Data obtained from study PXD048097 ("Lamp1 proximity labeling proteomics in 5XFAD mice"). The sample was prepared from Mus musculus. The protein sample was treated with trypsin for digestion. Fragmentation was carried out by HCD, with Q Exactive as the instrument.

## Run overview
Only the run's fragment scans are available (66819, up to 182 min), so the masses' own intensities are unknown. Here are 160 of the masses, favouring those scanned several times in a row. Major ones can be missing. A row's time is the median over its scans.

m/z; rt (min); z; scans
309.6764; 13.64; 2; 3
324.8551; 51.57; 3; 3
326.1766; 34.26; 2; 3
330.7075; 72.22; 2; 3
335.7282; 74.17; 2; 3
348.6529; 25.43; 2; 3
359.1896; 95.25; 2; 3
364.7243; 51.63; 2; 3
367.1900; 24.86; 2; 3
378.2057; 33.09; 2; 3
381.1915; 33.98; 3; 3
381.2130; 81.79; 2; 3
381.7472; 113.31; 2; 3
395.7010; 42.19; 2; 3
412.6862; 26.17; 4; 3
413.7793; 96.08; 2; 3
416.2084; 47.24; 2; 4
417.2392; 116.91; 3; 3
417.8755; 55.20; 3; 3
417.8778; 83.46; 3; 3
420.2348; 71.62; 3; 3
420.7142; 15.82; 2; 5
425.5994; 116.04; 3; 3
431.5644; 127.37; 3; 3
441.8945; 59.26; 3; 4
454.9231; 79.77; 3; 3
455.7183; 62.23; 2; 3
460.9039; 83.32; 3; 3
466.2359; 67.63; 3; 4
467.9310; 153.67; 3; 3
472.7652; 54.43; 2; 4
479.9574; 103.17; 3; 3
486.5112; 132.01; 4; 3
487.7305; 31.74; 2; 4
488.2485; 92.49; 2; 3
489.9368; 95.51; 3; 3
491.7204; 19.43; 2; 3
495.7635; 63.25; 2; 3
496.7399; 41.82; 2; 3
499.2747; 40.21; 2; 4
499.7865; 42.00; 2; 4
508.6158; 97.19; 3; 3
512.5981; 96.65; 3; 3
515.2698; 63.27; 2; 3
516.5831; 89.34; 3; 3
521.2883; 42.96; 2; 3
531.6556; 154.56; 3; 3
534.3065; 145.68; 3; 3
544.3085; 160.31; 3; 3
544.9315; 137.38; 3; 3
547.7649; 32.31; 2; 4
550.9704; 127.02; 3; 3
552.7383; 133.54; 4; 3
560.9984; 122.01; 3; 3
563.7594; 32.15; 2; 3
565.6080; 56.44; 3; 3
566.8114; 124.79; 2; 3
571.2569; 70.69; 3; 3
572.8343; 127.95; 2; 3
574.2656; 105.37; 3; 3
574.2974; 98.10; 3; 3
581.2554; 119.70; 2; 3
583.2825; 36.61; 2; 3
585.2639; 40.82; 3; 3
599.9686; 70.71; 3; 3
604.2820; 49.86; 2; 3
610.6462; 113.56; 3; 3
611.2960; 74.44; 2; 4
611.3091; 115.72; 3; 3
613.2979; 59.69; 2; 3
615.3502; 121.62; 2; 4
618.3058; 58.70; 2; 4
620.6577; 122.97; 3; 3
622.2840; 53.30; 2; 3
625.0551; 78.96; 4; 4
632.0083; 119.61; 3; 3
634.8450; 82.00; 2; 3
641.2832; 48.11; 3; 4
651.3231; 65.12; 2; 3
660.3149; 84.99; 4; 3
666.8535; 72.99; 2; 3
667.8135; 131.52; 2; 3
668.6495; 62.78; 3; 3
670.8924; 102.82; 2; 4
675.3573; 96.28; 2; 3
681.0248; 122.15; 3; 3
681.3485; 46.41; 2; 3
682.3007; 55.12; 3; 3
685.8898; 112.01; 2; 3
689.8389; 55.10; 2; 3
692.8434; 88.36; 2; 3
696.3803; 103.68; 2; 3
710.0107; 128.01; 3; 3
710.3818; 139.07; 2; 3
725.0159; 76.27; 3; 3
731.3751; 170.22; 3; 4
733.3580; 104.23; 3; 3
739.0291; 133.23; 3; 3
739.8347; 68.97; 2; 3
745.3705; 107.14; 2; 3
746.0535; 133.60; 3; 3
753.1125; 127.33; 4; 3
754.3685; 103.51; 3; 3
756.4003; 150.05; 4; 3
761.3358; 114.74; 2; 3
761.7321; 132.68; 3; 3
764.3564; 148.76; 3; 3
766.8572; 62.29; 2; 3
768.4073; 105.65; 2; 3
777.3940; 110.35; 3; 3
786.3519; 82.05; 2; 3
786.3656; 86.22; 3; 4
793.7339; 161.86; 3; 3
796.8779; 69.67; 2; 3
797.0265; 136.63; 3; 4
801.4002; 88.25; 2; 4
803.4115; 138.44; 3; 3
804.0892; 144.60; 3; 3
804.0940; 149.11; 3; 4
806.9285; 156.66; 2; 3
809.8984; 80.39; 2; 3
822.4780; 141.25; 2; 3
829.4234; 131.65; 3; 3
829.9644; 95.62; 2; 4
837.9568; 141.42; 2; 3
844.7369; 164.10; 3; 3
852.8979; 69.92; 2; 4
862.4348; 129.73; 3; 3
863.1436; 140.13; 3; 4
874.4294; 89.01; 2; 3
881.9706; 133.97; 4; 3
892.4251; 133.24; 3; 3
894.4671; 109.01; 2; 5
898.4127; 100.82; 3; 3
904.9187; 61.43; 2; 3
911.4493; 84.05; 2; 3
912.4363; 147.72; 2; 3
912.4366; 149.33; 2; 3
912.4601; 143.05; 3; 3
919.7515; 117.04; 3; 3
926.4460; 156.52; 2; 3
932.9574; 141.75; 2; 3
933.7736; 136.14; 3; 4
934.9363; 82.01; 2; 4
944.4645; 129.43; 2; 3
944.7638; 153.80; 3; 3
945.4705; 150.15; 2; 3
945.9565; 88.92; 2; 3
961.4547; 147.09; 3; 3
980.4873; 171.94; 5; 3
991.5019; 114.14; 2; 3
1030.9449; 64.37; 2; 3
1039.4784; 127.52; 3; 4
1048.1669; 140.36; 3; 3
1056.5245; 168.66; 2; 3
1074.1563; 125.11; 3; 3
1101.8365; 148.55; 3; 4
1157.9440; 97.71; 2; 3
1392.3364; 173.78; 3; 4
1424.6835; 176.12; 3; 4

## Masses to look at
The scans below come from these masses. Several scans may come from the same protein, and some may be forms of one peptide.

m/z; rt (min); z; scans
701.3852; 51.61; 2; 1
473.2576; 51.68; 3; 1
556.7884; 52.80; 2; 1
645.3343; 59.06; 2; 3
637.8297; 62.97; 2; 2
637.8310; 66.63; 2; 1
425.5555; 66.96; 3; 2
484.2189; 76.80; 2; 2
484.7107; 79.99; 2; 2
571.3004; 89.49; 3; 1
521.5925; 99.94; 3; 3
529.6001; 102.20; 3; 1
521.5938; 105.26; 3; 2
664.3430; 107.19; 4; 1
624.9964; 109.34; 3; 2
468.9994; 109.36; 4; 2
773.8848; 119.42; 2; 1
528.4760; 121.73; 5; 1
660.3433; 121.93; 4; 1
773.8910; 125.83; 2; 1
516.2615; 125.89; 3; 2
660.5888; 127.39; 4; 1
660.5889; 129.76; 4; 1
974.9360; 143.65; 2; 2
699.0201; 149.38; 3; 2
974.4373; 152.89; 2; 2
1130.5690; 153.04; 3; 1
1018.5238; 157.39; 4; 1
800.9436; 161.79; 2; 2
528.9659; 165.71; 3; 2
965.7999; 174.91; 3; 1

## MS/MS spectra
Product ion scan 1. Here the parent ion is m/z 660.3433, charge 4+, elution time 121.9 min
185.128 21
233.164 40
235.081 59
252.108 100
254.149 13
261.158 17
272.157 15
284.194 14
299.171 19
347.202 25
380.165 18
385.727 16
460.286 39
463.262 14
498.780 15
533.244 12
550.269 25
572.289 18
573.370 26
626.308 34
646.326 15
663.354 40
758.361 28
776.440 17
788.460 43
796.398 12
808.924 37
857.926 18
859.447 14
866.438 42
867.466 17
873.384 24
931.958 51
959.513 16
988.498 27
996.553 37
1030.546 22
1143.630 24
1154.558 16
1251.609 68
Candidates:
1. NHQGLLLMDTTFRDAHQSLLATR: 99%
Annotation: 235.081 b_2-NH3, 252.108 b_2, 284.194 int. GLL, 299.171 int. QGL, 347.202 y_3, 380.165 b_3, 385.727 y_7-H2O(2+), 460.286 y_4, 463.262 y_8(2+), 498.780 y_9(2+), 533.244 b_5-NH3, 550.269 b_5, 573.370 y_5, 646.326 b_6-NH3, 663.354 b_6, 776.440 b_7, 788.460 y_7, 808.924 y_14(2+), 857.926 y_15-NH3(2+), 866.438 y_15(2+), 931.958 y_16(2+), 988.498 y_17(2+), 996.553 y_9
Likely co-fragmented peptide: LASLSEKPPAIDWAYYR [z=3] - 185.128 b_2, 272.157 b_3, 758.361 y_5, 873.384 y_6, 1154.558 y_9, 1251.609 y_10

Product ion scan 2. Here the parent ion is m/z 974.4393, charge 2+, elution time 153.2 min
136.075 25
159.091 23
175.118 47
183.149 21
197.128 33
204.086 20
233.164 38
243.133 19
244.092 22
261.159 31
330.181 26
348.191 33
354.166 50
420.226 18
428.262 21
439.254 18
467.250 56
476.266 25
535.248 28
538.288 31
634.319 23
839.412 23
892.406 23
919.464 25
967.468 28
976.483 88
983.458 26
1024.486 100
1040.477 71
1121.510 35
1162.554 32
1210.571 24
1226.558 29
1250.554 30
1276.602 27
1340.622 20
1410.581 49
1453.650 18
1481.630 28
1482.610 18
Candidates:
1. LFSM[Oxidation]ENWGGATFDVAMR: 65%
2. LFSMENW[Oxidation]GGATFDVAMR: 10%
These differ only in where the modification sits.
Annotation (top candidate): 159.091 W immonium, 175.118 y_1, 233.164 a_2, 261.159 b_2, 330.181 b_3-H2O, 348.191 b_3, 476.266 y_4, 839.412 y_7, 967.468 y_9, 1024.486 y_10, 1210.571 y_11, 1453.650 y_13

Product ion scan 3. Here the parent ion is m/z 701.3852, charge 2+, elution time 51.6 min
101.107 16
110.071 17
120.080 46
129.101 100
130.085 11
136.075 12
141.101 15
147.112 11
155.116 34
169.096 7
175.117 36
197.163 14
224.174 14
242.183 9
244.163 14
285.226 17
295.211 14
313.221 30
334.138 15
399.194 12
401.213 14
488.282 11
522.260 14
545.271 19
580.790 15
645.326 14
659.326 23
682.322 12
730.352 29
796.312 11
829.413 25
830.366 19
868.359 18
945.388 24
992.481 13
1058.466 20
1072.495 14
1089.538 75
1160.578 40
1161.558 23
Candidates:
1. KIAPYVAHNFNK: 99%
Annotation: 101.107 a_1, 110.071 H immonium, 120.080 F immonium, 129.101 y_1-H2O, 130.085 y_1-NH3, 136.075 Y immonium, 141.101 int. AP-CO, 147.112 y_1, 169.096 int. AP, 224.174 b_2-H2O, 242.183 b_2, 285.226 a_3, 295.211 b_3-H2O, 313.221 b_3, 522.260 y_4, 545.271 y_9(2+), 580.790 y_10(2+), 659.326 y_5, 682.322 int. PYVAHN, 730.352 y_6, 829.413 y_7, 992.481 y_8, 1072.495 y_9-NH3, 1089.538 y_9, 1160.578 y_10

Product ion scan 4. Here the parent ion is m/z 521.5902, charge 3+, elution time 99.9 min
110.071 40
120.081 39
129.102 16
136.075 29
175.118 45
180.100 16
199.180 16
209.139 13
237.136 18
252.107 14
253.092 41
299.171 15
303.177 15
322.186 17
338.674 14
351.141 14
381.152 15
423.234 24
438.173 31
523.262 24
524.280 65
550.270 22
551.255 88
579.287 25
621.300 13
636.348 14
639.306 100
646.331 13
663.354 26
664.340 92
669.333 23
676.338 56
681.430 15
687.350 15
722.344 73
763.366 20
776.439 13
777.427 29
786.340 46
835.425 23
Candidates:
1. N[Deamidated]HQGLLLM[Oxidation]DTTFR: 90%
2. NHQ[Deamidated]GLLLM[Oxidation]DTTFR: 5%
These differ only in where the modification sits.
Annotation (top candidate): 110.071 H immonium, 120.081 F immonium, 175.118 y_1, 253.092 b_2, 299.171 int. QGL, 322.186 y_2, 381.152 b_3, 423.234 y_3, 438.173 b_4, 523.262 a_5, 524.280 y_4, 551.255 b_5, 621.300 b_11(2+), 636.348 a_6, 639.306 y_5, 646.331 b_6-H2O, 664.340 b_6, 722.344 y_6-CH4SO, 777.427 b_7, 786.340 y_6, 835.425 y_7-CH4SO

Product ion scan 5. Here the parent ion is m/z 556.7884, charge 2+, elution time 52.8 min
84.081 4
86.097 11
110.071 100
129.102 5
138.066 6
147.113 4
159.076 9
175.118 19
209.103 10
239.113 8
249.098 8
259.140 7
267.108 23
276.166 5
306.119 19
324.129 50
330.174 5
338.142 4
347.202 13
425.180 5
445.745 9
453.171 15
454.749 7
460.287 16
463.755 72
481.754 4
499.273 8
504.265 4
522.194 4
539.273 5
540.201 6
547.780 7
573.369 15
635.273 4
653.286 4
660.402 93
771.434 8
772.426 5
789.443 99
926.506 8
Relative to scan 1, the neutral mass is about 1525.78 Da lighter. The peaks in common include scan 1's y_3, y_4 and y_5.
Candidates:
1. DAHQ[Deamidated]SLLATR: 99%
Annotation: 86.097 L/I immonium, 110.071 H immonium, 159.076 a_2, 175.118 y_1, 209.103 int. AH, 239.113 int. HQ[Deamidated]-CO, 259.140 y_2-NH3, 267.108 int. HQ[Deamidated], 276.166 y_2, 306.119 b_3-H2O, 324.129 b_3, 330.174 y_3-NH3, 338.142 int. AHQ[Deamidated], 347.202 y_3, 425.180 a_4, 453.171 b_4, 454.749 y_8-H2O(2+), 460.287 y_4, 463.755 y_8(2+), 499.273 y_9(2+), 522.194 b_5-H2O, 540.201 b_5, 547.780 prec-H2O(2+), 573.369 y_5, 635.273 b_6-H2O, 653.286 b_6, 660.402 y_6, 771.434 y_7-H2O, 789.443 y_7, 926.506 y_8

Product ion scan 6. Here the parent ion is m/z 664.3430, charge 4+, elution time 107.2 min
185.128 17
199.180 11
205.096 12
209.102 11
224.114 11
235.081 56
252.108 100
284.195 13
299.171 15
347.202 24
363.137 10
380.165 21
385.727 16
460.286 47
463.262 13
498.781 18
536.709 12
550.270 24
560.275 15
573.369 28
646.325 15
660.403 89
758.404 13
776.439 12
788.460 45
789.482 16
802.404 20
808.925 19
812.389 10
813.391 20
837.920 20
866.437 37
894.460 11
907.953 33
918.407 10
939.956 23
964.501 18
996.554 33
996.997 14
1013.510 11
Against scan 1, the neutral mass is about 16.00 Da heavier. The peaks in common include that scan's y_4, y_5, y_7, y_8(2+), y_9, y_9(2+), y_14(2+) and y_15(2+). Moved by the same mass, divided by the ion's charge: scan 1's y_16(2+) to 939.956.
Candidates:
1. NHQGLLLM[Oxidation]DTTFRDAHQSLLATR: 99%
Annotation: 185.128 int. LA, 209.102 int. AH, 224.114 a_2, 235.081 b_2-NH3, 252.108 b_2, 284.195 int. GLL, 299.171 int. QGL, 347.202 y_3, 363.137 b_3-NH3, 380.165 b_3, 385.727 y_7-H2O(2+), 460.286 y_4, 463.262 y_8(2+), 498.781 y_9(2+), 550.270 b_5, 573.369 y_5, 646.325 b_6-NH3, 660.403 y_6, 758.404 y_13(2+), 776.439 b_7, 788.460 y_7, 808.925 y_14(2+), 866.437 y_15(2+), 907.953 y_16-CH4SO(2+), 939.956 y_16(2+), 996.554 y_9

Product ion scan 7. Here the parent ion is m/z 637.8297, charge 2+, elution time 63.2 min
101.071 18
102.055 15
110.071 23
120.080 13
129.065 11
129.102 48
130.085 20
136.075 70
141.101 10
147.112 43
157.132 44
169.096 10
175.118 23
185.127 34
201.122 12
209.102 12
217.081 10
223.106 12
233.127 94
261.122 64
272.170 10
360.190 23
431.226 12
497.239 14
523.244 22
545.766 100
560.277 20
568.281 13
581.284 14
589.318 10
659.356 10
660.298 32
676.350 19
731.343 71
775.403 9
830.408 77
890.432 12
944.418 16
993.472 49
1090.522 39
Candidates:
1. IAPYVAHNFN[Deamidated]K: 75%
2. IAPYVAHN[Deamidated]FNK: 25%
These differ only in where the modification sits.
Annotation (top candidate): 110.071 H immonium, 120.080 F immonium, 129.102 y_1-H2O, 130.085 y_1-NH3, 136.075 Y immonium, 141.101 int. AP-CO, 147.112 y_1, 157.132 a_2, 169.096 int. AP, 185.127 b_2, 209.102 int. AH, 233.127 int. PY-CO, 261.122 int. PY, 360.190 int. PYV, 431.226 int. APYV, 497.239 y_8(2+), 523.244 y_4, 545.766 y_9(2+), 568.281 int. PYVAH, 581.284 y_10(2+), 660.298 y_5, 731.343 y_6, 830.408 y_7, 993.472 y_8, 1090.522 y_9

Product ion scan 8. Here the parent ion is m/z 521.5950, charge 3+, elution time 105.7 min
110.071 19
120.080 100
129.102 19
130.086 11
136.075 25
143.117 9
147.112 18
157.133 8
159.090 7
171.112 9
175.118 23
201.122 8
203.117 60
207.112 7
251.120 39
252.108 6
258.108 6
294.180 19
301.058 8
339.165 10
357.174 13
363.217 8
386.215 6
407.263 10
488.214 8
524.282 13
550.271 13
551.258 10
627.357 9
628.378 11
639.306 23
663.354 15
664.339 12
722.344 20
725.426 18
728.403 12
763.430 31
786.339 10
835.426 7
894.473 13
Candidates:
1. NHQGLLLM[Oxidation]DTTFR picked at isotope +1: 75%
2. NHQ[Deamidated]GLLLM[Oxidation]DTTFR: 10%
Deamidation and a 13C precursor both add about 1 Da.
Annotation (top candidate): 110.071 H immonium, 120.080 F immonium, 143.117 int. GL-CO, 171.112 int. GL, 175.118 y_1, 203.117 y_3-H2O(2+), 252.108 b_2, 524.282 y_4, 550.271 b_5, 639.306 y_5, 663.354 b_6, 722.344 y_6-CH4SO, 786.339 y_6, 835.426 y_7-CH4SO

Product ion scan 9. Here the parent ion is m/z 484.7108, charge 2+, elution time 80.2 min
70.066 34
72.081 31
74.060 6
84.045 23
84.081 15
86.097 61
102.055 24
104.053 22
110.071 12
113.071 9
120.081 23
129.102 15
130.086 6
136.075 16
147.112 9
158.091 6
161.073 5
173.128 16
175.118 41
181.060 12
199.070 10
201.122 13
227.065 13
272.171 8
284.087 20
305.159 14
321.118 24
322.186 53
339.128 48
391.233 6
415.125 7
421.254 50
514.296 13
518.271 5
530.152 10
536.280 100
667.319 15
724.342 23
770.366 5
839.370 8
Candidates:
1. EN[Deamidated]GMDVFR: 99%
Annotation: 72.081 V immonium, 84.045 E-H2O immonium, 102.055 a_1, 104.053 M immonium, 120.081 F immonium, 158.091 y_1-NH3, 175.118 y_1, 227.065 b_2-H2O, 284.087 b_3-H2O, 305.159 y_2-NH3, 322.186 y_2, 415.125 b_4-H2O, 421.254 y_3, 518.271 y_4-H2O, 530.152 b_5-H2O, 536.280 y_4, 667.319 y_5, 724.342 y_6, 839.370 y_7

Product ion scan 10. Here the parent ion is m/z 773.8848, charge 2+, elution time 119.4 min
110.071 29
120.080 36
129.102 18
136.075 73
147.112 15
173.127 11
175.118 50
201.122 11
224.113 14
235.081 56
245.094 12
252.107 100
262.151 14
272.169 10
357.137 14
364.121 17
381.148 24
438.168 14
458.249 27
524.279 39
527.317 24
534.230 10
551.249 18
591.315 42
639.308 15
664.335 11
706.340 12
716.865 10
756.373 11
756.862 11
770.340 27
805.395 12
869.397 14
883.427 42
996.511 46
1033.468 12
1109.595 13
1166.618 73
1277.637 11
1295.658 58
Compared with scan 4, the neutral mass is about 15.99 Da lighter. The peaks in common include that scan's b_3, b_4, b_5, b_6, y_1, y_4 and y_5. Moved by the same mass: scan 4's y_6 to 770.340.
Candidates:
1. NHQ[Deamidated]GLLLMDTTFR: 99%
Annotation: 110.071 H immonium, 120.080 F immonium, 175.118 y_1, 224.113 a_2, 235.081 b_2-NH3, 252.107 b_2, 364.121 b_3-NH3, 381.148 b_3, 438.168 b_4, 524.279 y_4, 534.230 b_5-NH3, 551.249 b_5, 639.308 y_5, 664.335 b_6, 716.865 y_12(2+), 770.340 y_6, 883.427 y_7, 996.511 y_8, 1109.595 y_9, 1166.618 y_10, 1277.637 y_11-H2O, 1295.658 y_11

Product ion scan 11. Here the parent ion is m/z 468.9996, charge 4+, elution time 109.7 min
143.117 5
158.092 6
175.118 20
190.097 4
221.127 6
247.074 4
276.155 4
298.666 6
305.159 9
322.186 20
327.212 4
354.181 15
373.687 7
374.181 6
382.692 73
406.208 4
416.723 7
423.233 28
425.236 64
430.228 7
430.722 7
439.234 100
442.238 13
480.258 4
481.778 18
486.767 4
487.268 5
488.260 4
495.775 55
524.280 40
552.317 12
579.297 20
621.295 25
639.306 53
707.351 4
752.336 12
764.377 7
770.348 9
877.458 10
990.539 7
Against scan 10, the neutral mass is about 326.21 Da heavier. Recurring here: scan 10's y_1, y_4, y_5 and y_6. Moved by the same mass: scan 10's b_3 to 707.351 (b_6 here), b_4 to 764.377 (b_7 here), b_5 to 877.458 (b_8 here), b_6 to 990.539 (b_9 here).
Candidates:
1. AVRN[Deamidated]HQGLLLMDTTFR: 98%
Annotation: 143.117 a_2, 158.092 y_1-NH3, 175.118 y_1, 247.074 int. MD, 305.159 y_2-NH3, 322.186 y_2, 327.212 b_3, 354.181 b_6(2+), 373.687 b_7-H2O(2+), 374.181 b_7-NH3(2+), 382.692 b_7(2+), 406.208 y_3-NH3, 423.233 y_3, 430.228 b_8-H2O(2+), 430.722 b_8-NH3(2+), 439.234 b_8(2+), 442.238 b_4, 486.767 b_9-H2O(2+), 487.268 b_9-H2O(2+) 13C, 495.775 b_9(2+), 524.280 y_4, 552.317 b_10(2+), 579.297 b_5, 621.295 y_5-H2O, 639.306 y_5, 707.351 b_6, 752.336 y_6-H2O, 764.377 b_7, 770.348 y_6, 877.458 b_8, 990.539 b_9

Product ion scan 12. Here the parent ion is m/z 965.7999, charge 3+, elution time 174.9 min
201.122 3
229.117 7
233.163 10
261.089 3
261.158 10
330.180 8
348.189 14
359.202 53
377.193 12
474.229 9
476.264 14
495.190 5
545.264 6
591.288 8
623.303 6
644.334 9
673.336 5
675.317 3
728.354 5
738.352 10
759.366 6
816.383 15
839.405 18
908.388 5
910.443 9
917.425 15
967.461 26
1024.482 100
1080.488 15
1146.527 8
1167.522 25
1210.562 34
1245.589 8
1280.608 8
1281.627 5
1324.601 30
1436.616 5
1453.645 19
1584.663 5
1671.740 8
Candidates:
1. MLLGMEAAGSAGGVVEAAISYTGDVADPSR: 90%
Annotation: 359.202 y_3, 474.229 y_4, 545.264 y_5, 644.334 y_6, 675.317 b_6, 759.366 y_7, 816.383 y_8, 917.425 y_9, 1080.488 y_10, 1146.527 b_13, 1167.522 y_11, 1245.589 b_14, 1280.608 y_12

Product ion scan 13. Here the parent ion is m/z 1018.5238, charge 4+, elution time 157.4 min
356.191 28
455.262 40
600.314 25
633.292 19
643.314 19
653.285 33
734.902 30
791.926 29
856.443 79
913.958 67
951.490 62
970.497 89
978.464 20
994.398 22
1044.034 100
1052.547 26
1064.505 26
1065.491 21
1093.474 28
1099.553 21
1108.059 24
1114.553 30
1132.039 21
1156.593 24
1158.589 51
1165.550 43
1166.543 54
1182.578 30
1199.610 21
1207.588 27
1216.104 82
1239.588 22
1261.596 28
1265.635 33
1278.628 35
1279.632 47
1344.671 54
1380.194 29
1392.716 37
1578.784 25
Candidates:
1. LQNVLNNQQFLAGTVDTQFIDENPELFQLRPAQNR: 90%
Annotation: 356.191 b_3, 455.262 b_4, 734.902 y_12(2+), 791.926 y_13(2+), 856.443 y_14(2+), 913.958 y_15(2+), 970.497 y_16(2+), 1044.034 y_17(2+), 1052.547 b_9, 1099.553 y_18-NH3(2+), 1108.059 y_18(2+), 1158.589 y_19(2+), 1182.578 b_10-NH3, 1199.610 b_10, 1207.588 y_20-NH3(2+), 1216.104 y_20(2+), 1265.635 y_21(2+), 1344.671 y_23(2+), 1380.194 y_24(2+)

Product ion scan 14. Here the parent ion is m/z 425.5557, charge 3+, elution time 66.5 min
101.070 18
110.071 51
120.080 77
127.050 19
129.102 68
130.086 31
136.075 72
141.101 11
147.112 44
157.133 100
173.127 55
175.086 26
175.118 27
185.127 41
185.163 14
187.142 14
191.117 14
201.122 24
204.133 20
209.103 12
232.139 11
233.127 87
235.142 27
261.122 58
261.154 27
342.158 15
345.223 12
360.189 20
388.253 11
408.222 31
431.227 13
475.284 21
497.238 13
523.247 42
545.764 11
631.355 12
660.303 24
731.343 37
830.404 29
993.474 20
Candidates:
1. IAPYVAHN[Deamidated]FNK: 98%
Annotation: 110.071 H immonium, 120.080 F immonium, 129.102 y_1-H2O, 130.086 y_1-NH3, 136.075 Y immonium, 147.112 y_1, 157.133 a_2, 185.127 b_2, 209.103 int. AH, 233.127 int. PY-CO, 261.122 int. PY, 261.154 y_2, 360.189 int. PYV, 408.222 y_3, 431.227 int. APYV, 497.238 y_8(2+), 523.247 y_4, 545.764 y_9(2+), 660.303 y_5, 731.343 y_6, 830.404 y_7, 993.474 y_8

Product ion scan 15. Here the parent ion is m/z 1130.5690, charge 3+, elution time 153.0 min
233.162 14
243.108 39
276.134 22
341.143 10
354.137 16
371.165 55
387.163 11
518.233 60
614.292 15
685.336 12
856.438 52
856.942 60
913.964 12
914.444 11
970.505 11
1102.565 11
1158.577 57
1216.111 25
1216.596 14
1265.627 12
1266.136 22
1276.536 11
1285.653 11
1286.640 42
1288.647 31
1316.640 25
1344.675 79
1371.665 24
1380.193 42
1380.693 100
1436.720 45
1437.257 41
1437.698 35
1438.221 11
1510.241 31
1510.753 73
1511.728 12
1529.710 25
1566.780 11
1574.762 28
Compared with scan 13, the neutral mass is about 681.38 Da lighter. The peaks in common include scan 13's y_14(2+), y_15(2+), y_16(2+), y_19(2+), y_20(2+), y_21(2+), y_23(2+) and y_24(2+). Moved by the same mass: scan 13's b_9 to 371.165 (b_3 here), b_10 to 518.233 (b_4 here).
Candidates:
1. NQQFLAGTVDTQFIDENPELFQLRPAQNR: 90%
Annotation: 243.108 b_2, 276.134 int. QF, 341.143 int. ENP, 354.137 b_3-NH3, 371.165 b_3, 518.233 b_4, 614.292 b_5-NH3, 685.336 b_6-NH3, 856.438 y_14(2+), 856.942 y_14(2+) 13C, 913.964 y_15(2+), 970.505 y_16(2+), 1158.577 y_19(2+), 1216.111 y_20(2+), 1265.627 y_21(2+), 1266.136 y_21(2+) 13C, 1344.675 y_23(2+), 1371.665 y_24-NH3(2+), 1380.193 y_24(2+), 1380.693 y_24(2+) 13C, 1436.720 y_25(2+), 1510.241 y_26(2+), 1510.753 y_26(2+) 13C

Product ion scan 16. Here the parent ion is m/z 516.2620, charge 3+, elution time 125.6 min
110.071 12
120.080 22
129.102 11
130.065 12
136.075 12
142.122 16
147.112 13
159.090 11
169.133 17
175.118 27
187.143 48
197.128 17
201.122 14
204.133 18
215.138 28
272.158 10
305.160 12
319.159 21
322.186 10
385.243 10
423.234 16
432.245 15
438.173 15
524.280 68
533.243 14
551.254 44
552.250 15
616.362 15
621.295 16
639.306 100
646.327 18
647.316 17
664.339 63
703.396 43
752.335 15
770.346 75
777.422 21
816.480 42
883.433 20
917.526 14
Same neutral mass as scan 10, in a different charge state, but 6 min later. A modification may sit on another residue here, which would move the fragments between the two sites. The peaks in common include that scan's b_4, b_5, b_6, y_1, y_4, y_5, y_6 and y_7.
Candidates:
1. N[Deamidated]HQGLLLMDTTFR: 75%
2. NHQ[Deamidated]GLLLMDTTFR: 25%
These differ only in where the modification sits.
Annotation (top candidate): 110.071 H immonium, 120.080 F immonium, 175.118 y_1, 305.160 y_2-NH3, 322.186 y_2, 423.234 y_3, 438.173 b_4, 524.280 y_4, 533.243 b_5-H2O, 551.254 b_5, 621.295 y_5-H2O, 639.306 y_5, 646.327 b_6-H2O, 647.316 b_6-NH3, 664.339 b_6, 752.335 y_6-H2O, 770.346 y_6, 777.422 b_7, 883.433 y_7

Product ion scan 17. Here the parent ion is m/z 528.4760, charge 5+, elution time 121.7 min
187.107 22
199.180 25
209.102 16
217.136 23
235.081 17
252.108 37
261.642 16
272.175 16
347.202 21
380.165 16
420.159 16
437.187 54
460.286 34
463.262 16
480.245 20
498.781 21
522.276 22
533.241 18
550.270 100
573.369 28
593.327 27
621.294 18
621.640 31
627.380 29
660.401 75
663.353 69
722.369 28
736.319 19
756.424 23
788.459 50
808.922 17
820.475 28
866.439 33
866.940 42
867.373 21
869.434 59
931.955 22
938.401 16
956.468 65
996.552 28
Same neutral mass as scan 1, at another charge and at about the same time. Shared peaks include scan 1's y_5, y_7, y_8(2+), y_9, y_9(2+), y_14(2+), y_15(2+) and y_16(2+).
Candidates:
1. NHQGLLLMDTTFRDAHQSLLATR: 99%
Annotation: 209.102 int. AH, 235.081 b_2-NH3, 252.108 b_2, 347.202 y_3, 380.165 b_3, 420.159 b_4-NH3, 437.187 b_4, 460.286 y_4, 463.262 y_8(2+), 498.781 y_9(2+), 522.276 a_5, 533.241 b_5-NH3, 550.270 b_5, 573.369 y_5, 621.640 y_16(3+), 660.401 y_6, 663.353 b_6, 788.459 y_7, 808.922 y_14(2+), 866.439 y_15(2+), 866.940 y_15(2+) 13C, 931.955 y_16(2+), 996.552 y_9
Likely co-fragmented peptide: VSFELFADK [z=2] - 187.107 b_2, 480.245 y_4, 593.327 y_5, 722.369 y_6, 869.434 y_7, 956.468 y_8

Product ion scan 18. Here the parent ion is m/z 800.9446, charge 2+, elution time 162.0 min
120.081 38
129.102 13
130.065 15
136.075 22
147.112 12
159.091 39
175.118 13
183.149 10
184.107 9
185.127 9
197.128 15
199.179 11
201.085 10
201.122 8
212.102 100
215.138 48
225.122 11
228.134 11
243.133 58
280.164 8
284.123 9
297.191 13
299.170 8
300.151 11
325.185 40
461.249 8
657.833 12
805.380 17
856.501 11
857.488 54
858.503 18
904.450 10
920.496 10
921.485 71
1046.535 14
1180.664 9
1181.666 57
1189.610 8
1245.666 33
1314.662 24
Candidates:
1. ELIPNIPFQ[Deamidated]M[Oxidation]LLR: 40%
Annotation: 120.081 F immonium, 175.118 y_1, 215.138 a_2, 225.122 b_2-H2O, 243.133 b_2, 325.185 int. IPN, 461.249 y_7(2+), 857.488 y_7-CH4SO, 904.450 y_7-NH3, 921.485 y_7, 1181.666 y_10-CH4SO, 1245.666 y_10

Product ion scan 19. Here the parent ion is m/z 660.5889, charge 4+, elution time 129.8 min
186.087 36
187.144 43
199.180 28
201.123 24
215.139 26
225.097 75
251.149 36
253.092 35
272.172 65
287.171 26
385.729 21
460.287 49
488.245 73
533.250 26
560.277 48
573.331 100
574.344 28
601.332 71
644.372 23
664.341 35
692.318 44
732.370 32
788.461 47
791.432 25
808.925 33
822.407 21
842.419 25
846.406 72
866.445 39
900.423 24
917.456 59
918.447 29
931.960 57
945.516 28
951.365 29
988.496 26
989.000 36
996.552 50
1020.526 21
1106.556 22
Relative to scan 1, the neutral mass is about 0.98 Da heavier. Recurring here: that scan's y_4, y_7, y_9, y_14(2+), y_15(2+), y_16(2+) and y_17(2+). Shifted by that mass: scan 1's b_2 to 253.092, b_6 to 664.341.
Candidates:
1. N[Deamidated]HQGLLLMDTTFRDAHQSLLATR: 80%
2. NHQ[Deamidated]GLLLMDTTFRDAHQSLLATR: 5%
These differ only in where the modification sits.
Annotation (top candidate): 225.097 a_2, 253.092 b_2, 385.729 y_7-H2O(2+), 460.287 y_4, 533.250 b_5-H2O, 664.341 b_6, 788.461 y_7, 808.925 y_14(2+), 822.407 b_14(2+), 866.445 y_15(2+), 931.960 y_16(2+), 988.496 y_17(2+), 989.000 y_17(2+) 13C, 996.552 y_9

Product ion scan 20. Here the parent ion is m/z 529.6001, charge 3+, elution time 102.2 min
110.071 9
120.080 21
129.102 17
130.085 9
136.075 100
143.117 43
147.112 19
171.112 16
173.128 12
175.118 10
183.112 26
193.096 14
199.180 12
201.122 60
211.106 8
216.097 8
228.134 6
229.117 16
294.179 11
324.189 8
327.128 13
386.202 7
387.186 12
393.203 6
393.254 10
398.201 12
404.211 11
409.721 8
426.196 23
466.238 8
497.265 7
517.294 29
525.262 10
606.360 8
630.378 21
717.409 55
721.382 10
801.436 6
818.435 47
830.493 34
Candidates:
1. AVGYTNYPDNVVFK: 99%
Annotation: 120.080 F immonium, 129.102 y_1-H2O, 130.085 y_1-NH3, 136.075 Y immonium, 143.117 a_2, 147.112 y_1, 171.112 b_2, 216.097 int. TN, 228.134 b_3, 294.179 y_2, 327.128 int. PDN, 409.721 y_7(2+), 426.196 int. PDNV, 525.262 int. PDNVV, 606.360 y_5, 721.382 y_6, 818.435 y_7

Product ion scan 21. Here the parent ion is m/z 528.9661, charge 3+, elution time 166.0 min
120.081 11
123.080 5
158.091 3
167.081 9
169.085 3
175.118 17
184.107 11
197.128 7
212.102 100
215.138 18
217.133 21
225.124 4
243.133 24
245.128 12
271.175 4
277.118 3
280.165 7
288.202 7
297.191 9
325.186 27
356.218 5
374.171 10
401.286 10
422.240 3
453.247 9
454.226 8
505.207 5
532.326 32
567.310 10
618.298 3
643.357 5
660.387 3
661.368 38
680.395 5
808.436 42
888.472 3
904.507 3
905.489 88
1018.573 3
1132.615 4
Candidates:
1. ELIPNIPFQ[Deamidated]MLLR: 99%
Annotation: 120.081 F immonium, 158.091 y_1-NH3, 175.118 y_1, 184.107 int. PN-CO, 212.102 int. PN, 215.138 a_2, 217.133 int. PF-CO, 225.124 b_2-H2O, 243.133 b_2, 245.128 int. PF, 271.175 y_2-NH3, 277.118 int. FQ[Deamidated], 288.202 y_2, 325.186 int. IPN, 356.218 b_3, 374.171 int. PFQ[Deamidated], 401.286 y_3, 422.240 int. PNIP, 453.247 y_7(2+), 505.207 int. PFQ[Deamidated]M, 532.326 y_4, 567.310 b_5, 618.298 int. PFQ[Deamidated]ML, 661.368 y_5, 680.395 b_6, 808.436 y_6, 905.489 y_7, 1018.573 y_8, 1132.615 y_9

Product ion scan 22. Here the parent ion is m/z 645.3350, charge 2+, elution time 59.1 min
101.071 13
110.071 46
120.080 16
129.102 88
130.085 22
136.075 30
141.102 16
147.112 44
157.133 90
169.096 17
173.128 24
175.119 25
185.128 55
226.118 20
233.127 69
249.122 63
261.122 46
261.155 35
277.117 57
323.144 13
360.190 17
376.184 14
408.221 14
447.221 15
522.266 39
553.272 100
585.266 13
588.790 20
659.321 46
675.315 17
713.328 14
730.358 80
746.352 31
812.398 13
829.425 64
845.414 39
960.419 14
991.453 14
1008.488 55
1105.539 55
Candidates:
1. IAP[Oxidation]YVAHNFNK: 30%
2. IAPYVAH[Oxidation]NFNK: 25%
These differ only in where the modification sits.
Annotation (top candidate): 110.071 H immonium, 120.080 F immonium, 129.102 y_1-H2O, 130.085 y_1-NH3, 136.075 Y immonium, 147.112 y_1, 157.133 a_2, 185.128 b_2, 249.122 int. P[Oxidation]Y-CO, 261.155 y_2, 277.117 int. P[Oxidation]Y, 323.144 int. AHN, 376.184 int. P[Oxidation]YV, 408.221 y_3, 447.221 int. AP[Oxidation]YV, 522.266 y_4, 553.272 y_9(2+), 588.790 y_10(2+), 659.321 y_5, 713.328 y_6-NH3, 730.358 y_6, 812.398 y_7-NH3, 829.425 y_7, 1105.539 y_9

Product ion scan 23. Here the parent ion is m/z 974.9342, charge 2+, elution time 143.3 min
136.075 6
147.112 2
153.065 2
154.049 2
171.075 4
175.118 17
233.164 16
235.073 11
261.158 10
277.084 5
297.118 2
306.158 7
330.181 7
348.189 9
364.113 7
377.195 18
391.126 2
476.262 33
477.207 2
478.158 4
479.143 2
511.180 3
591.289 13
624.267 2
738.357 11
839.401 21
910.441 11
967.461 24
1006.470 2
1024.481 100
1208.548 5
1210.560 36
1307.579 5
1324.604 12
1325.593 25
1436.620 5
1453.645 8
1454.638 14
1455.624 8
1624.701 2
Candidates:
1. LFSM[Oxidation]EN[Deamidated]WGGATFDVAMR: 50%
2. LFSM[Oxidation]ENWGGATFDVAMR picked at isotope +1: 45%
Deamidation and a 13C precursor both add about 1 Da.
Annotation (top candidate): 175.118 y_1, 233.164 a_2, 235.073 int. SM[Oxidation], 261.158 b_2, 277.084 int. M[Oxidation]E, 306.158 y_2, 330.181 b_3-H2O, 348.189 b_3, 364.113 int. SM[Oxidation]E, 377.195 y_3, 476.262 y_4, 479.143 int. SM[Oxidation]EN[Deamidated], 511.180 int. FSM[Oxidation]E, 591.289 y_5, 624.267 b_5, 738.357 y_6, 839.401 y_7, 910.441 y_8, 967.461 y_9, 1006.470 y_10-H2O, 1024.481 y_10, 1210.560 y_11, 1307.579 y_12-H2O, 1325.593 y_12, 1436.620 y_13-H2O, 1454.638 y_13, 1624.701 y_15-CH4SO

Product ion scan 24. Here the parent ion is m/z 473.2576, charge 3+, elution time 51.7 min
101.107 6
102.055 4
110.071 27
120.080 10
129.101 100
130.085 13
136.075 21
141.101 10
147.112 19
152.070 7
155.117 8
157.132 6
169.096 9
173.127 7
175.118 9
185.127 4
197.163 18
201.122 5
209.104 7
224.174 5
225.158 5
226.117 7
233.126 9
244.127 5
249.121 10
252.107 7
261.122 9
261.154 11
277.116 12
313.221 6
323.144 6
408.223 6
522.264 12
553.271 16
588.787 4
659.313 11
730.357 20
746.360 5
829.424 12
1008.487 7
Candidates: not identified

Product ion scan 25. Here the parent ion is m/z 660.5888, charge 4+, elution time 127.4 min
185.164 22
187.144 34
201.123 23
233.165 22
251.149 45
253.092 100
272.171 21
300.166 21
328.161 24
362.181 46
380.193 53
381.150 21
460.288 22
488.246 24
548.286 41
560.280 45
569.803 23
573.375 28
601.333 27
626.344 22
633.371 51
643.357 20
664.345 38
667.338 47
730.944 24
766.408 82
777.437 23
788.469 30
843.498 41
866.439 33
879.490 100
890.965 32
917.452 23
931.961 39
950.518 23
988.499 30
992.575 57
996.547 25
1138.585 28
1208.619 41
Relative to scan 1, the neutral mass is about 0.98 Da heavier. The peaks in common include that scan's y_4, y_5, y_7, y_9, y_15(2+), y_16(2+) and y_17(2+). Moved by the same mass: scan 1's b_2 to 253.092, b_3 to 381.150, b_6 to 664.345, b_7 to 777.437.
Candidates:
1. N[Deamidated]HQGLLLMDTTFRDAHQSLLATR: 85%
Annotation: 253.092 b_2, 381.150 b_3, 460.288 y_4, 573.375 y_5, 664.345 b_6, 777.437 b_7, 788.469 y_7, 866.439 y_15(2+), 917.452 b_16-H2O(2+), 931.961 y_16(2+), 988.499 y_17(2+), 996.547 y_9

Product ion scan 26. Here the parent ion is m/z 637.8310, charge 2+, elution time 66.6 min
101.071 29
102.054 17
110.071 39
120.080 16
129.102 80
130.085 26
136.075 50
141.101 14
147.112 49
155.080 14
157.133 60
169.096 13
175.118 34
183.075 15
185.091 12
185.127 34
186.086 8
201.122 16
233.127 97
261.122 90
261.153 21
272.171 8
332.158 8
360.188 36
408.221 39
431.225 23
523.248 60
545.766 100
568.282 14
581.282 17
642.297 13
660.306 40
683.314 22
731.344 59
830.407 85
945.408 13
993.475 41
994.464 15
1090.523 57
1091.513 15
The same neutral mass as scan 14, in a different charge state and at about the same time. The peaks in common include that scan's y_2, y_3, y_4, y_5, y_6, y_7, y_8 and y_9(2+).
Candidates:
1. IAPYVAHN[Deamidated]FNK: 98%
Annotation: 110.071 H immonium, 120.080 F immonium, 129.102 y_1-H2O, 130.085 y_1-NH3, 136.075 Y immonium, 141.101 int. AP-CO, 147.112 y_1, 157.133 a_2, 169.096 int. AP, 185.127 b_2, 233.127 int. PY-CO, 261.122 int. PY, 261.153 y_2, 332.158 int. APY, 360.188 int. PYV, 408.221 y_3, 431.225 int. APYV, 523.248 y_4, 545.766 y_9(2+), 568.282 int. PYVAH, 581.282 y_10(2+), 660.306 y_5, 683.314 int. PYVAHN[Deamidated], 731.344 y_6, 830.407 y_7, 993.475 y_8, 1090.523 y_9

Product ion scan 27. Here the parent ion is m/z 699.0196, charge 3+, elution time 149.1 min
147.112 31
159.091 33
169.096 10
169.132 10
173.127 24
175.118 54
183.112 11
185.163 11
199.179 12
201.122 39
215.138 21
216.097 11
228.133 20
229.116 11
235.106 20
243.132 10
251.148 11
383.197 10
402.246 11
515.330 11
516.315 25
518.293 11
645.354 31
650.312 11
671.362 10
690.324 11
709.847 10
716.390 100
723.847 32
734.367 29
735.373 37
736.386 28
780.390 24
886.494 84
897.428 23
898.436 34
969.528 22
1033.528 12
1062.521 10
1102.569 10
Candidates:
1. TK[Methyl]YSLEYYM[Oxidation]GLAEELVR: 35%
2. TKYSLE[Methyl]YYM[Oxidation]GLAEELVR: 5%
These differ only in where the modification sits.
Annotation (top candidate): 175.118 y_1, 516.315 y_4, 645.354 y_5, 690.324 b_11(2+), 716.390 y_6, 736.386 b_6, 886.494 y_8, 969.528 y_9-CH4SO, 1033.528 y_9

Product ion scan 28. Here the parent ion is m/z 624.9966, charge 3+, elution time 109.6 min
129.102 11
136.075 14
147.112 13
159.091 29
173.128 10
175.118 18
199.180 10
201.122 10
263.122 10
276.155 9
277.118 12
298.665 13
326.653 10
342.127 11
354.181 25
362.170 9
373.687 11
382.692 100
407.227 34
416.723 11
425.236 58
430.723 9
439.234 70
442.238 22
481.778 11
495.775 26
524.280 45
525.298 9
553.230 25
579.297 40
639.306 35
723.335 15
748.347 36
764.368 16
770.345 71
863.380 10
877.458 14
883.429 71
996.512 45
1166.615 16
The same neutral mass as scan 11, at another charge and at about the same time. The peaks in common include that scan's b_7(2+), b_8, b_8(2+), b_9(2+), y_1, y_4, y_5 and y_6.
Candidates:
1. AVRN[Deamidated]HQGLLLMDTTFR: 95%
Annotation: 175.118 y_1, 354.181 b_6(2+), 373.687 b_7-H2O(2+), 382.692 b_7(2+), 430.723 b_8-NH3(2+), 439.234 b_8(2+), 442.238 b_4, 495.775 b_9(2+), 524.280 y_4, 579.297 b_5, 639.306 y_5, 770.345 y_6, 877.458 b_8, 883.429 y_7, 996.512 y_8, 1166.615 y_10

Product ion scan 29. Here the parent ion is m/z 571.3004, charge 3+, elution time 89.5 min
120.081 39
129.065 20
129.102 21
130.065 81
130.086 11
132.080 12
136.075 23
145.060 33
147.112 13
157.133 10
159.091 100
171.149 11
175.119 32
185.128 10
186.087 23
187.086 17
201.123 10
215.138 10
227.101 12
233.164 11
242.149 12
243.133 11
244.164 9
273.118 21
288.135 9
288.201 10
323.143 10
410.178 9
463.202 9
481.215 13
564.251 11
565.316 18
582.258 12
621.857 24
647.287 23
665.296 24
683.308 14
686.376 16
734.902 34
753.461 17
Candidates:
1. ENPELFQLRPAQNR: 90%
Annotation: 120.081 F immonium, 175.119 y_1, 565.316 y_9(2+), 621.857 y_10(2+), 686.376 y_11(2+), 734.902 y_12(2+)

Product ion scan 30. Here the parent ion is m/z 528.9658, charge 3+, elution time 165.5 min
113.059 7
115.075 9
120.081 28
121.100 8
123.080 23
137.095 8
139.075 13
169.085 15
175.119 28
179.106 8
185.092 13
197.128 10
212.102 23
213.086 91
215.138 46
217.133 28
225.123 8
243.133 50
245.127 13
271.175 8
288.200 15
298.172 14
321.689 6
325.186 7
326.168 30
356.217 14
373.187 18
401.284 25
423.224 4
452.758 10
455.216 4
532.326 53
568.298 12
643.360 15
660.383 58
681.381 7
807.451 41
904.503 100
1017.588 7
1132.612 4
Same precursor as scan 21. A modification may sit on another residue here, which would move the fragments between the two sites. The peaks in common include scan 21's b_2, b_3, y_1, y_2, y_3, y_4 and y_9.
Candidates:
1. ELIPN[Deamidated]IPFQMLLR: 98%
Annotation: 120.081 F immonium, 175.119 y_1, 185.092 int. PN[Deamidated]-CO, 213.086 int. PN[Deamidated], 215.138 a_2, 217.133 int. PF-CO, 225.123 b_2-H2O, 243.133 b_2, 245.127 int. PF, 271.175 y_2-NH3, 288.200 y_2, 326.168 int. IPN[Deamidated], 356.217 b_3, 373.187 int. PFQ, 401.284 y_3, 423.224 int. PN[Deamidated]IP, 452.758 y_7(2+), 532.326 y_4, 568.298 b_5, 643.360 y_5-NH3, 660.383 y_5, 681.381 b_6, 807.451 y_6, 904.503 y_7, 1017.588 y_8, 1132.612 y_9

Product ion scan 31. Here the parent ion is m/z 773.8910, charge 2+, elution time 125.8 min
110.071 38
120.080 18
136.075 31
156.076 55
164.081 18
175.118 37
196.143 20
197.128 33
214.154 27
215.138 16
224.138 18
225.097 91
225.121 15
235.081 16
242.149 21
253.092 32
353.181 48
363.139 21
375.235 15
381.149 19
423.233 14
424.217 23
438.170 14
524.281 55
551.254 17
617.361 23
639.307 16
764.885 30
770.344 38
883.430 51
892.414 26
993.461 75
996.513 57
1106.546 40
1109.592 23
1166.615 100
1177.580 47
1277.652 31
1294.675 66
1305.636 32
The same precursor as scan 10, but 6 min later. A modification may sit on another residue here, which would move the fragments between the two sites. Shared peaks include that scan's y_1, y_4, y_5, y_6, y_7, y_8, y_9 and y_10.
Candidates:
1. N[Deamidated]HQGLLLMDTTFR: 98%
Annotation: 110.071 H immonium, 120.080 F immonium, 175.118 y_1, 225.097 a_2, 235.081 b_2-H2O, 253.092 b_2, 363.139 b_3-H2O, 381.149 b_3, 423.233 y_3, 438.170 b_4, 524.281 y_4, 551.254 b_5, 639.307 y_5, 764.885 prec-H2O(2+), 770.344 y_6, 883.430 y_7, 996.513 y_8, 1109.592 y_9, 1166.615 y_10, 1277.652 y_11-NH3, 1294.675 y_11

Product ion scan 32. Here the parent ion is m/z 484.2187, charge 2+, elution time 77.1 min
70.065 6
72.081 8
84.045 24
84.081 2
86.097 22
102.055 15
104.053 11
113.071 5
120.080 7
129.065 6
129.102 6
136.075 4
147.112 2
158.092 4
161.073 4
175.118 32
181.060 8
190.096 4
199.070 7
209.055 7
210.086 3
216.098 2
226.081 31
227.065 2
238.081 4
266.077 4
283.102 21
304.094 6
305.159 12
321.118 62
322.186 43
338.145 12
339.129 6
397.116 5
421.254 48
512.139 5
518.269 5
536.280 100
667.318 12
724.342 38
Compared with scan 9, the neutral mass is about 0.98 Da lighter. The peaks in common include scan 9's y_1, y_2, y_3, y_4, y_5 and y_6.
Candidates:
1. ENGMDVFR: 99%
Annotation: 72.081 V immonium, 84.045 E-H2O immonium, 102.055 a_1, 104.053 M immonium, 120.080 F immonium, 158.092 y_1-NH3, 175.118 y_1, 216.098 a_2, 226.081 b_2-H2O, 227.065 b_2-NH3, 283.102 b_3-H2O, 304.094 int. GMD, 305.159 y_2-NH3, 322.186 y_2, 421.254 y_3, 518.269 y_4-H2O, 536.280 y_4, 667.318 y_5, 724.342 y_6

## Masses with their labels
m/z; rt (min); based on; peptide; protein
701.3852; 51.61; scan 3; KIAPYVAHNFNK; Pc
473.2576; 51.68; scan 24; unknown; -
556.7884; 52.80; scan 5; DAHQ[Deamidated]SLLATR; Pc
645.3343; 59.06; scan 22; IAP[Oxidation]YVAHNFNK (only a guess); Pc, if the peptide is right
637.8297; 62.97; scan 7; IAPYVAHNFN[Deamidated]K (site uncertain); Pc
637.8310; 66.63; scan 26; IAPYVAHN[Deamidated]FNK; Pc
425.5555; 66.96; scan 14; IAPYVAHN[Deamidated]FNK; Pc
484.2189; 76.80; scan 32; ENGMDVFR; Pc
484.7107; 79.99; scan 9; EN[Deamidated]GMDVFR; Pc
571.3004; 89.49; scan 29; ENPELFQLRPAQNR; Pc
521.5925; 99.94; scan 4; N[Deamidated]HQGLLLM[Oxidation]DTTFR (site uncertain); Pc
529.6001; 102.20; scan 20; AVGYTNYPDNVVFK; Pc
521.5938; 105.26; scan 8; NHQGLLLM[Oxidation]DTTFR picked at isotope +1 (uncertain); Pc
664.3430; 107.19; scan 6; NHQGLLLM[Oxidation]DTTFRDAHQSLLATR; Pc
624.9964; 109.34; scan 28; AVRN[Deamidated]HQGLLLMDTTFR; Pc
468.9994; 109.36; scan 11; AVRN[Deamidated]HQGLLLMDTTFR; Pc
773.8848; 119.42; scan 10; NHQ[Deamidated]GLLLMDTTFR; Pc
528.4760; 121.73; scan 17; NHQGLLLMDTTFRDAHQSLLATR; Pc
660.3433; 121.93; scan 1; NHQGLLLMDTTFRDAHQSLLATR; Pc
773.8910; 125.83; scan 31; N[Deamidated]HQGLLLMDTTFR; Pc
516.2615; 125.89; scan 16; N[Deamidated]HQGLLLMDTTFR (site uncertain); Pc
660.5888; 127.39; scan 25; N[Deamidated]HQGLLLMDTTFRDAHQSLLATR; Pc
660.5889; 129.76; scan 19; N[Deamidated]HQGLLLMDTTFRDAHQSLLATR (site uncertain); Pc
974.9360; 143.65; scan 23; LFSM[Oxidation]EN[Deamidated]WGGATFDVAMR (uncertain); Pc
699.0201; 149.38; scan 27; TK[Methyl]YSLEYYM[Oxidation]GLAEELVR (only a guess); Pc, if the peptide is right
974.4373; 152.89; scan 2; LFSM[Oxidation]ENWGGATFDVAMR (uncertain); Pc, if the peptide is right
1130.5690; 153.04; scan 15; NQQFLAGTVDTQFIDENPELFQLRPAQNR; Pc
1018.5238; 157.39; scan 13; LQNVLNNQQFLAGTVDTQFIDENPELFQLRPAQNR; Pc
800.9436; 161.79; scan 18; ELIPNIPFQ[Deamidated]M[Oxidation]LLR (only a guess); Pc, if the peptide is right
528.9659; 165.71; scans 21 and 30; ELIPNIPFQ[Deamidated]MLLR; Pc
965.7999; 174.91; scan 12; MLLGMEAAGSAGGVVEAAISYTGDVADPSR; Pc

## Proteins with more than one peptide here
- Scans 1, 3, 4, 5, 6, 7, 8, 9, 10, 11, 12, 13, 14, 15, 16, 17, 19, 20, 21, 23, 25, 26, 28, 29, 30, 31 and 32: 14 peptides of Pyruvate carboxylase, mitochondrial (Pc, Q05920). These scans cover residues 462-496, 556-581, 589-617, 632-644, 648-661, 668-675 and 686-715 of its 1178 residues. Scans 2, 18, 22 and 27 may belong here too.